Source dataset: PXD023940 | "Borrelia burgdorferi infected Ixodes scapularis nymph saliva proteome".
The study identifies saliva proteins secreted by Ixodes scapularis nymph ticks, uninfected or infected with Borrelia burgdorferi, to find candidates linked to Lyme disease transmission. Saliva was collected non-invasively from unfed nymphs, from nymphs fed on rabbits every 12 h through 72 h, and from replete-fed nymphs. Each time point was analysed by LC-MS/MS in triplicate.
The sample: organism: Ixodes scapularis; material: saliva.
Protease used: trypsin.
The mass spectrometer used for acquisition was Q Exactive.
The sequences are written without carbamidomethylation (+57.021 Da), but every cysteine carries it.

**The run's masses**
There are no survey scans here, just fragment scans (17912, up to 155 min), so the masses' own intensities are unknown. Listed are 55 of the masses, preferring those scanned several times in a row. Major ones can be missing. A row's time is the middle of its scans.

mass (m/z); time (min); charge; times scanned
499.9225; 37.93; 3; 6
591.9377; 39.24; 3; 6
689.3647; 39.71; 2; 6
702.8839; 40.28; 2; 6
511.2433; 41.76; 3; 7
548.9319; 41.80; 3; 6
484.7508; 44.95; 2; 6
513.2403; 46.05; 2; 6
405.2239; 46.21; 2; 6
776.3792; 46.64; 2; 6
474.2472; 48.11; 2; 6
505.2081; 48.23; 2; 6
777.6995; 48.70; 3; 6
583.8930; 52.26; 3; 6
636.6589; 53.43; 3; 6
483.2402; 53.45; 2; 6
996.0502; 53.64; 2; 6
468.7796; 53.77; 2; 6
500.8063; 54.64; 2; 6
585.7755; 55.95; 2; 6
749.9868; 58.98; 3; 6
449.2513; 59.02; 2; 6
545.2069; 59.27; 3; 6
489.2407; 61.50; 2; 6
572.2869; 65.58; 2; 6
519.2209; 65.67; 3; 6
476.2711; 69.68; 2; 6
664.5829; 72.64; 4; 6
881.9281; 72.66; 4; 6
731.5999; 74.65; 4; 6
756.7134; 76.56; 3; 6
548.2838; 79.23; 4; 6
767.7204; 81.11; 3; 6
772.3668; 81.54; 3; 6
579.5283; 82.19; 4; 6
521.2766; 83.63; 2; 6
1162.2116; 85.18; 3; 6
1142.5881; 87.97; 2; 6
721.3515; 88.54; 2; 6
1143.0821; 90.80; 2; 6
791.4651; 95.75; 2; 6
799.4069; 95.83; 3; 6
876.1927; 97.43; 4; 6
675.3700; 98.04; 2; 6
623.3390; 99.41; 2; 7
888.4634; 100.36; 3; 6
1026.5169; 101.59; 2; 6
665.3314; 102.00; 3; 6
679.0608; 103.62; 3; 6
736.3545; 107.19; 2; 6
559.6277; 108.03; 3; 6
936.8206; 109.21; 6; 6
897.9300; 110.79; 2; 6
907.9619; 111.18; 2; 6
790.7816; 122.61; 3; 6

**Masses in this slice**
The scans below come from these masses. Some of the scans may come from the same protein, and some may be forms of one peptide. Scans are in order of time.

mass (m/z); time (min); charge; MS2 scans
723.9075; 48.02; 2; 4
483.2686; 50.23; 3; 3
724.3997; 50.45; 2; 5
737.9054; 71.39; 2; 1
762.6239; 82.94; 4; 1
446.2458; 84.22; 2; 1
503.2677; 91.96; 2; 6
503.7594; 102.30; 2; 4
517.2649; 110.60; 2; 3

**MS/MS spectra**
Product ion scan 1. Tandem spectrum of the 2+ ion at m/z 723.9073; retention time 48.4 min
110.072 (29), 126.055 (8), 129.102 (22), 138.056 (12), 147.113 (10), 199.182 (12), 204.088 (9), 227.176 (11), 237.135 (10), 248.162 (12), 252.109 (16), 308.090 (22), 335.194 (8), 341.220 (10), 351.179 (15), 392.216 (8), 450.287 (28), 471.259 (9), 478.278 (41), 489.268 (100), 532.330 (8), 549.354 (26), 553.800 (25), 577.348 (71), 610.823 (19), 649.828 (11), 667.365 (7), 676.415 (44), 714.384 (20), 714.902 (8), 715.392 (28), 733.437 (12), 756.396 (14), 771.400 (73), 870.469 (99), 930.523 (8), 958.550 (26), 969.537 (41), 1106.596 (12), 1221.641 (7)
Best hit: LLNHVVGPQPGSTK
Probability: 99%
Next best: -
From: Putative vitellogenin-2 (A0A4D5RG15)
Fragment assignments:
110.072 29 immonium H
126.055 8 ?
129.102 22 y1-H2O
138.056 12 ?
147.113 10 y1
199.182 12 a2
204.088 9 ?
227.176 11 b2
237.135 10 HV internal
248.162 12 y2
252.109 16 NH internal
308.090 22 ?
335.194 8 y3
341.220 10 b3
351.179 15 NHV internal
392.216 8 y4
450.287 28 ?
471.259 9 y5-H2O
478.278 41 b4
489.268 100 y5
532.330 8 ?
549.354 26 a5
553.800 25 y11²⁺
577.348 71 b5
610.823 19 y12²⁺
649.828 11 ?
667.365 7 y13²⁺
676.415 44 b6
714.384 20 y7
714.902 8 precursor-H2O²⁺
715.392 28 precursor-NH3²⁺
733.437 12 b7
756.396 14 ?
771.400 73 y8
870.469 99 y9
930.523 8 ?
958.550 26 b9
969.537 41 y10
1106.596 12 y11
1221.641 7 ?

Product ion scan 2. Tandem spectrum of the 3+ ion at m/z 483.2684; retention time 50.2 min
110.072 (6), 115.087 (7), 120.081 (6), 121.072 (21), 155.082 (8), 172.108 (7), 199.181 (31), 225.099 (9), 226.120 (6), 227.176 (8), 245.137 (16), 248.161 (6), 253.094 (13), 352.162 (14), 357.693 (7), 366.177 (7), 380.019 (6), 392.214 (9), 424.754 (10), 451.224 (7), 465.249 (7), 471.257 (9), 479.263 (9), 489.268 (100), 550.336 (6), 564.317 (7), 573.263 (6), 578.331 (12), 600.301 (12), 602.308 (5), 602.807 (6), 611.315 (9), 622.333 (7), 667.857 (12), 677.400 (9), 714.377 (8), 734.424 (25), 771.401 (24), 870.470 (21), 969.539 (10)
Compared with scan 1, the neutral mass is about 0.98 Da heavier. Recurring here: scan 1's b2, y2, y4, y5, y7, y8, y9 and y10. Moved by the same mass, divided by the ion's charge: that scan's b4 to 479.263, b5 to 578.331, b6 to 677.400, b7 to 734.424, y12²⁺ to 611.315.
Best hit: LLN[Deamidated]HVVGPQPGSTK
Probability: 95%
Next best: -
From: Putative vitellogenin-2 (A0A4D5RG15)
Fragment assignments:
110.072 6 immonium H
115.087 7 ?
120.081 6 ?
121.072 21 ?
155.082 8 GP internal
172.108 7 ?
199.181 31 a2
225.099 9 N[Deamidated]H-CO internal
226.120 6 PQ internal
227.176 8 b2
245.137 16 y5²⁺
248.161 6 y2
253.094 13 N[Deamidated]H internal
352.162 14 N[Deamidated]HV internal
357.693 7 y7²⁺
366.177 7 LN[Deamidated]H internal
380.019 6 ?
392.214 9 y4
424.754 10 ?
451.224 7 ?
465.249 7 LN[Deamidated]HV internal
471.257 9 y5-H2O
479.263 9 b4
489.268 100 y5
550.336 6 a5
564.317 7 ?
573.263 6 ?
578.331 12 b5
600.301 12 y6-NH3
602.308 5 y12-H2O²⁺
602.807 6 y12-NH3²⁺
611.315 9 y12²⁺
622.333 7 ?
667.857 12 y13²⁺
677.400 9 b6
714.377 8 y7
734.424 25 b7
771.401 24 y8
870.470 21 y9
969.539 10 y10

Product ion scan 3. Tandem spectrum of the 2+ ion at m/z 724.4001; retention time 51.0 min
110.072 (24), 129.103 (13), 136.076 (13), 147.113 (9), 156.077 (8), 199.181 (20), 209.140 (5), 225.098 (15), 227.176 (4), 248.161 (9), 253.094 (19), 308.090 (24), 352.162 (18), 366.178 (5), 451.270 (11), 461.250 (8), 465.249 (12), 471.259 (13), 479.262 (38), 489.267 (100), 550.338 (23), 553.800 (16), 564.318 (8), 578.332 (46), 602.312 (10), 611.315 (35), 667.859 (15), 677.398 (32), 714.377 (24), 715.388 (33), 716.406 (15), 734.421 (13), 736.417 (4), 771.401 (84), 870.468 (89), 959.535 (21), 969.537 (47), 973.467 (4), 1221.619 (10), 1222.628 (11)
The same neutral mass as scan 2, at another charge. Shared peaks include that scan's y2, y5, y7, y8, y9, y10, y12²⁺ and y13²⁺.
Best hit: LLN[Deamidated]HVVGPQPGSTK
Probability: 99%
Next best: -
From: Putative vitellogenin-2 (A0A4D5RG15)
Fragment assignments:
110.072 24 immonium H
129.103 13 y1-H2O
136.076 13 ?
147.113 9 y1
156.077 8 ?
199.181 20 a2
209.140 5 ?
225.098 15 N[Deamidated]H-CO internal
227.176 4 b2
248.161 9 y2
253.094 19 N[Deamidated]H internal
308.090 24 ?
352.162 18 N[Deamidated]HV internal
366.178 5 LN[Deamidated]H internal
451.270 11 a4
461.250 8 b4-H2O
465.249 12 LN[Deamidated]HV internal
471.259 13 y5-H2O
479.262 38 b4
489.267 100 y5
550.338 23 a5
553.800 16 y11²⁺
564.318 8 ?
578.332 46 b5
602.312 10 y12-H2O²⁺
611.315 35 y12²⁺
667.859 15 y13²⁺
677.398 32 b6
714.377 24 y7
715.388 33 precursor-H2O²⁺
716.406 15 b7-H2O
734.421 13 b7
736.417 4 ?
771.401 84 y8
870.468 89 y9
959.535 21 b9
969.537 47 y10
973.467 4 ?
1221.619 10 y12
1222.628 11 y12 13C

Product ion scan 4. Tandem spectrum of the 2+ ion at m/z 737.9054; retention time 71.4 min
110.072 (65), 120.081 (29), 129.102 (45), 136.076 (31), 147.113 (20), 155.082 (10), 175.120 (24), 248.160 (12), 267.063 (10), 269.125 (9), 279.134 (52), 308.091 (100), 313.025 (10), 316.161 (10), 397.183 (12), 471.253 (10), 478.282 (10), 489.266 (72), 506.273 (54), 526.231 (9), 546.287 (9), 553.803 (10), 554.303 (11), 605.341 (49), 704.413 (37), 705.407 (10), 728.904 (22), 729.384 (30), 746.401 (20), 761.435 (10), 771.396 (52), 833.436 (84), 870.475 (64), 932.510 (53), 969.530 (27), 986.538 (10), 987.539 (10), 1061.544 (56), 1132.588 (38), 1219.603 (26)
Against scan 1, the neutral mass is about 28.00 Da heavier. Shared peaks include scan 1's y1, y2, y5, y8, y9, y10 and y11²⁺. Shifted by that mass: scan 1's b4 to 506.273, b5 to 605.341, b6 to 704.413, b7 to 761.435, b9 to 986.538.
Best hit: [Formyl]-LLNHVVGPQPGSTK
Probability: 80%
Next best: -
From: Putative vitellogenin-2 (A0A4D5RG15), if the peptide is right
Fragment assignments:
110.072 65 immonium H
120.081 29 ?
129.102 45 y1-H2O
136.076 31 ?
147.113 20 y1
155.082 10 GP internal
175.120 24 ?
248.160 12 y2
267.063 10 ?
269.125 9 ?
279.134 52 ?
308.091 100 ?
313.025 10 ?
316.161 10 ?
397.183 12 ?
471.253 10 y5-H2O
478.282 10 ?
489.266 72 y5
506.273 54 b4
526.231 9 ?
546.287 9 ?
553.803 10 y11²⁺
554.303 11 y11²⁺ 13C
605.341 49 b5
704.413 37 b6
705.407 10 ?
728.904 22 precursor-H2O²⁺
729.384 30 precursor-NH3²⁺
746.401 20 ?
761.435 10 b7
771.396 52 y8
833.436 84 ?
870.475 64 y9
932.510 53 ?
969.530 27 y10
986.538 10 b9
987.539 10 b9 13C
1061.544 56 ?
1132.588 38 ?
1219.603 26 ?

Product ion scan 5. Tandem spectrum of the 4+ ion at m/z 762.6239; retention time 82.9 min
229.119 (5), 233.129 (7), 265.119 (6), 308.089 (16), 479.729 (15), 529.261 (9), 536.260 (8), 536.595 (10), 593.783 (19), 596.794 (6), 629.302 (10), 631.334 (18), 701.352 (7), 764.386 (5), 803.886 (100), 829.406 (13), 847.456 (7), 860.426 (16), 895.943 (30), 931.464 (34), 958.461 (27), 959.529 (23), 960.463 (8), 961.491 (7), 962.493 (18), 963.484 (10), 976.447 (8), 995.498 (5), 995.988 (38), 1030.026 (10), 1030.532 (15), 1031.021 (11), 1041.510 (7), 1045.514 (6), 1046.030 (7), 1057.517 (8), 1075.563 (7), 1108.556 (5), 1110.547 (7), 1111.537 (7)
Best hit: DASAKDLQEVEAALPITDRDYDHVYGR
Probability: 90%
Next best: -
From: Putative vitellogenin-2 (A0A4D5RG15)
Fragment assignments:
229.119 5 DL internal
233.129 7 ?
265.119 6 ?
308.089 16 ?
479.729 15 b9²⁺
529.261 9 b10²⁺
536.260 8 y13³⁺
536.595 10 y13³⁺ 13C
593.783 19 b11²⁺
596.794 6 ?
629.302 10 b12²⁺
631.334 18 y5
701.352 7 b7
764.386 5 ?
803.886 100 y13²⁺
829.406 13 b8
847.456 7 ?
860.426 16 y14²⁺
895.943 30 y15²⁺
931.464 34 y16²⁺
958.461 27 ?
959.529 23 ?
960.463 8 ?
961.491 7 ?
962.493 18 ?
963.484 10 ?
976.447 8 ?
995.498 5 ?
995.988 38 y17²⁺
1030.026 10 ?
1030.532 15 ?
1031.021 11 ?
1041.510 7 ?
1045.514 6 y18²⁺
1046.030 7 ?
1057.517 8 b10
1075.563 7 ?
1108.556 5 ?
1110.547 7 ?
1111.537 7 ?

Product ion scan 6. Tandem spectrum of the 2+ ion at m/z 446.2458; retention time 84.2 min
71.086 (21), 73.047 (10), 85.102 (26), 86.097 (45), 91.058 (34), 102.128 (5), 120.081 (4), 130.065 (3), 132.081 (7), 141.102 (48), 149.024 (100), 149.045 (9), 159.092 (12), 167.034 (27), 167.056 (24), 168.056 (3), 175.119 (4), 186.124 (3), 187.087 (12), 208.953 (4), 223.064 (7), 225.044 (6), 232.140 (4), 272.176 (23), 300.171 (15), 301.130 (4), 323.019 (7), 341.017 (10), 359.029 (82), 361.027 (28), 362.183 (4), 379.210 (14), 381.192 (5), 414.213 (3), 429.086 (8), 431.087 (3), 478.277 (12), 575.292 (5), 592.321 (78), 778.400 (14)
Best hit: LWNVFGR
Probability: 99%
Next best: -
From: Putative vitellogenin-2 (A0A4D5RG15)
Fragment assignments:
71.086 21 ?
73.047 10 ?
85.102 26 ?
86.097 45 immonium L/I
91.058 34 ?
102.128 5 ?
120.081 4 immonium F
130.065 3 ?
132.081 7 ?
141.102 48 ?
149.024 100 ?
149.045 9 ?
159.092 12 immonium W
167.034 27 ?
167.056 24 ?
168.056 3 ?
175.119 4 y1
186.124 3 ?
187.087 12 ?
208.953 4 ?
223.064 7 ?
225.044 6 ?
232.140 4 y2
272.176 23 a2
300.171 15 b2
301.130 4 ?
323.019 7 ?
341.017 10 ?
359.029 82 ?
361.027 28 ?
362.183 4 y3-NH3
379.210 14 y3
381.192 5 y6-NH3²⁺
414.213 3 b3
429.086 8 ?
431.087 3 ?
478.277 12 y4
575.292 5 y5-NH3
592.321 78 y5
778.400 14 y6

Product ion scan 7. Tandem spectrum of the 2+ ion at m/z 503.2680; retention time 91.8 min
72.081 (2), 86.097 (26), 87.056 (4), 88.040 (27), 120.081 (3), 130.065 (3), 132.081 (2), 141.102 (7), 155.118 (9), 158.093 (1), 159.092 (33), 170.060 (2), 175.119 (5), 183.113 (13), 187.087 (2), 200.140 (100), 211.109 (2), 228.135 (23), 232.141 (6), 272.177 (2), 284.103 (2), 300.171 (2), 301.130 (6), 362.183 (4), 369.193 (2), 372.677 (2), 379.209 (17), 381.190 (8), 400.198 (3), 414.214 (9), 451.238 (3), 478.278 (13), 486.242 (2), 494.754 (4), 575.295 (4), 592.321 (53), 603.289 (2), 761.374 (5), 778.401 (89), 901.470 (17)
Against scan 6, the neutral mass is about 114.04 Da heavier. Shared peaks include that scan's y1, y2, y3, y4, y5 and y6. Moved by the same mass: that scan's b2 to 414.214 (b3 here).
Best hit: NLWNVFGR
Probability: 99%
Next best: -
From: Putative vitellogenin-2 (A0A4D5RG15)
Fragment assignments:
72.081 2 immonium V
86.097 26 immonium L/I
87.056 4 a1
88.040 27 ?
120.081 3 immonium F
130.065 3 ?
132.081 2 ?
141.102 7 ?
155.118 9 ?
158.093 1 y1-NH3
159.092 33 immonium W
170.060 2 ?
175.119 5 y1
183.113 13 ?
187.087 2 ?
200.140 100 a2
211.109 2 b2-NH3
228.135 23 b2
232.141 6 y2
272.177 2 LW-CO internal
284.103 2 ?
300.171 2 LW internal
301.130 6 WN internal
362.183 4 y3-NH3
369.193 2 ?
372.677 2 ?
379.209 17 y3
381.190 8 y6-NH3²⁺
400.198 3 WNV internal
414.214 9 b3
451.238 3 ?
478.278 13 y4
486.242 2 ?
494.754 4 precursor-NH3²⁺
575.295 4 y5-NH3
592.321 53 y5
603.289 2 ?
761.374 5 y6-NH3
778.401 89 y6
901.470 17 ?

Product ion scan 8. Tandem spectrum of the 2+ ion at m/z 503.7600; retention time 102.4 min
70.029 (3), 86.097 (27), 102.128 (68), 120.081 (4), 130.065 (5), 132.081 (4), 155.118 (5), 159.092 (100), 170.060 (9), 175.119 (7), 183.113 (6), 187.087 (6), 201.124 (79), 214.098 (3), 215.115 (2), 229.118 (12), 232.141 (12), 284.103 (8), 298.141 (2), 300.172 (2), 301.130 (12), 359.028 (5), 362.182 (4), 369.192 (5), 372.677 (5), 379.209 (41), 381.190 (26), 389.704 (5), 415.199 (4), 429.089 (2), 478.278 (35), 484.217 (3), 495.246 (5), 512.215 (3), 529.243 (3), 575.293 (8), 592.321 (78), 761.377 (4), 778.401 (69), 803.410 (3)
Compared with scan 7, the neutral mass is about 0.98 Da heavier. Recurring here: scan 7's y1, y2, y3, y4, y5 and y6. Moved by the same mass: that scan's b2 to 229.118, b3 to 415.199.
Best hit: N[Deamidated]LWNVFGR
Probability: 98%
Next best: -
From: Putative vitellogenin-2 (A0A4D5RG15)
Fragment assignments:
70.029 3 ?
86.097 27 immonium L/I
102.128 68 ?
120.081 4 immonium F
130.065 5 ?
132.081 4 ?
155.118 5 ?
159.092 100 immonium W
170.060 9 ?
175.119 7 y1
183.113 6 ?
187.087 6 ?
201.124 79 a2
214.098 3 ?
215.115 2 y2-NH3
229.118 12 b2
232.141 12 y2
284.103 8 ?
298.141 2 ?
300.172 2 LW internal
301.130 12 WN internal
359.028 5 ?
362.182 4 y3-NH3
369.192 5 ?
372.677 5 ?
379.209 41 y3
381.190 26 y6-NH3²⁺
389.704 5 y6²⁺
415.199 4 b3
429.089 2 ?
478.278 35 y4
484.217 3 ?
495.246 5 precursor-NH3²⁺
512.215 3 b4-NH3
529.243 3 b4
575.293 8 y5-NH3
592.321 78 y5
761.377 4 y6-NH3
778.401 69 y6
803.410 3 ?

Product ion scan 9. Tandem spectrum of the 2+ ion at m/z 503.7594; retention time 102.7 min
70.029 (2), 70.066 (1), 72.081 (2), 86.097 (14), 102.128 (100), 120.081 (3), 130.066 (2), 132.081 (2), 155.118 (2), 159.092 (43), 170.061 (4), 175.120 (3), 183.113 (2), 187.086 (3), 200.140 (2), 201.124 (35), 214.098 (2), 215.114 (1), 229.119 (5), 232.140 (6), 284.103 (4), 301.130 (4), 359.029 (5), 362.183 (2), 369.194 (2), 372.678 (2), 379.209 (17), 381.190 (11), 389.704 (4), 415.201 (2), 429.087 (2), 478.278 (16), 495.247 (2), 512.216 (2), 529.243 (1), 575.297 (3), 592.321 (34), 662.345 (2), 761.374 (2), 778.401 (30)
Same precursor as scan 8 and at about the same time. Recurring here: scan 8's b4, y1, y2, y3, y4, y5, y6 and y6²⁺.
Best hit: N[Deamidated]LWNVFGR
Probability: 98%
Next best: -
From: Putative vitellogenin-2 (A0A4D5RG15)
Fragment assignments:
70.029 2 ?
70.066 1 ?
72.081 2 immonium V
86.097 14 immonium L/I
102.128 100 ?
120.081 3 immonium F
130.066 2 ?
132.081 2 ?
155.118 2 ?
159.092 43 immonium W
170.061 4 ?
175.120 3 y1
183.113 2 ?
187.086 3 ?
200.140 2 ?
201.124 35 a2
214.098 2 ?
215.114 1 y2-NH3
229.119 5 b2
232.140 6 y2
284.103 4 ?
301.130 4 WN internal
359.029 5 ?
362.183 2 y3-NH3
369.194 2 ?
372.678 2 ?
379.209 17 y3
381.190 11 y6-NH3²⁺
389.704 4 y6²⁺
415.201 2 b3
429.087 2 ?
478.278 16 y4
495.247 2 precursor-NH3²⁺
512.216 2 b4-NH3
529.243 1 b4
575.297 3 y5-NH3
592.321 34 y5
662.345 2 ?
761.374 2 y6-NH3
778.401 30 y6

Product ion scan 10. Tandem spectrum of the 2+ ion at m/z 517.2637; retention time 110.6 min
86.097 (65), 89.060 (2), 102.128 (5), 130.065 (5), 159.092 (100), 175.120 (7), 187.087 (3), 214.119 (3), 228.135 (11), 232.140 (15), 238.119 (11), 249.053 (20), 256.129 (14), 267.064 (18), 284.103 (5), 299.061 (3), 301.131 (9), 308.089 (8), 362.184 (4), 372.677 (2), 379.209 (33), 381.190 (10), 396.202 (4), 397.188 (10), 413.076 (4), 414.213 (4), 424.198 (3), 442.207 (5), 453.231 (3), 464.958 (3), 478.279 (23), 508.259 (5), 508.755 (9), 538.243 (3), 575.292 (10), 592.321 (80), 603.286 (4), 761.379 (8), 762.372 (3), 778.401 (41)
Compared with scan 7, the neutral mass is about 27.99 Da heavier. The peaks in common include that scan's y1, y2, y3, y4, y5 and y6. Shifted by that mass: scan 7's b2 to 256.129, b3 to 442.207.
Best hit: [Formyl]-NLWNVFGR
Probability: 85%
Next best: -
From: Putative vitellogenin-2 (A0A4D5RG15)
Fragment assignments:
86.097 65 immonium L/I
89.060 2 ?
102.128 5 ?
130.065 5 ?
159.092 100 immonium W
175.120 7 y1
187.087 3 ?
214.119 3 NV internal
228.135 11 a2
232.140 15 y2
238.119 11 b2-H2O
249.053 20 ?
256.129 14 b2
267.064 18 ?
284.103 5 ?
299.061 3 ?
301.131 9 WN internal
308.089 8 ?
362.184 4 y3-NH3
372.677 2 ?
379.209 33 y3
381.190 10 y6-NH3²⁺
396.202 4 ?
397.188 10 ?
413.076 4 ?
414.213 4 a3
424.198 3 b3-H2O
442.207 5 b3
453.231 3 ?
464.958 3 ?
478.279 23 y4
508.259 5 precursor-H2O²⁺
508.755 9 precursor-NH3²⁺
538.243 3 b4-H2O
575.292 10 y5-NH3
592.321 80 y5
603.286 4 ?
761.379 8 y6-NH3
762.372 3 ?
778.401 41 y6

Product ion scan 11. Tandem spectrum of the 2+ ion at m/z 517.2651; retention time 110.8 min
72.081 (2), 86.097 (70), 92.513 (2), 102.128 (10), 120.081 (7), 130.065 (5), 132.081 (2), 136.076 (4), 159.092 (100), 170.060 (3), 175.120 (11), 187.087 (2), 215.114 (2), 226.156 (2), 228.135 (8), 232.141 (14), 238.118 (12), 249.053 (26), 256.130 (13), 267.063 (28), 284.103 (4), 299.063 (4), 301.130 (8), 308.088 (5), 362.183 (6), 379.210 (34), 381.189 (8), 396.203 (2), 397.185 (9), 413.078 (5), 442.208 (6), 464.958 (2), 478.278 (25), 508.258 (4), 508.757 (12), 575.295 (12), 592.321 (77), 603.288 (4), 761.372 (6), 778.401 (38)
Same precursor as scan 10 and at about the same time. The peaks in common include that scan's b2, b3, y1, y2, y3, y4, y5 and y6.
Best hit: [Formyl]-NLWNVFGR
Probability: 85%
Next best: -
From: Putative vitellogenin-2 (A0A4D5RG15)
Fragment assignments:
72.081 2 immonium V
86.097 70 immonium L/I
92.513 2 ?
102.128 10 ?
120.081 7 immonium F
130.065 5 ?
132.081 2 ?
136.076 4 ?
159.092 100 immonium W
170.060 3 ?
175.120 11 y1
187.087 2 ?
215.114 2 y2-NH3
226.156 2 ?
228.135 8 a2
232.141 14 y2
238.118 12 b2-H2O
249.053 26 ?
256.130 13 b2
267.063 28 ?
284.103 4 ?
299.063 4 ?
301.130 8 WN internal
308.088 5 ?
362.183 6 y3-NH3
379.210 34 y3
381.189 8 y6-NH3²⁺
396.203 2 ?
397.185 9 ?
413.078 5 ?
442.208 6 b3
464.958 2 ?
478.278 25 y4
508.258 4 precursor-H2O²⁺
508.757 12 precursor-NH3²⁺
575.295 12 y5-NH3
592.321 77 y5
603.288 4 ?
761.372 6 y6-NH3
778.401 38 y6

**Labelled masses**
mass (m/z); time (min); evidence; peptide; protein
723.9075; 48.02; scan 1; LLNHVVGPQPGSTK; Putative vitellogenin-2 (A0A4D5RG15)
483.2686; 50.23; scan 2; LLN[Deamidated]HVVGPQPGSTK; Putative vitellogenin-2 (A0A4D5RG15)
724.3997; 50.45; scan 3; LLN[Deamidated]HVVGPQPGSTK; Putative vitellogenin-2 (A0A4D5RG15)
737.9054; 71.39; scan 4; [Formyl]-LLNHVVGPQPGSTK (uncertain); Putative vitellogenin-2 (A0A4D5RG15), if the peptide is right
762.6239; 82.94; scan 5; DASAKDLQEVEAALPITDRDYDHVYGR; Putative vitellogenin-2 (A0A4D5RG15)
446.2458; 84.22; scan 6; LWNVFGR; Putative vitellogenin-2 (A0A4D5RG15)
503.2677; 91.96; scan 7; NLWNVFGR; Putative vitellogenin-2 (A0A4D5RG15)
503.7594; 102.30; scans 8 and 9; N[Deamidated]LWNVFGR; Putative vitellogenin-2 (A0A4D5RG15)
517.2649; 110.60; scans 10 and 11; [Formyl]-NLWNVFGR; Putative vitellogenin-2 (A0A4D5RG15)

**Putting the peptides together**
- Scans 1, 2, 3, 5, 6, 7, 8, 9, 10 and 11: 4 peptides of Putative vitellogenin-2 (A0A4D5RG15). These scans cover residues 720-741 and 747-773 of its 1537 residues. Scan 4 may belong here too.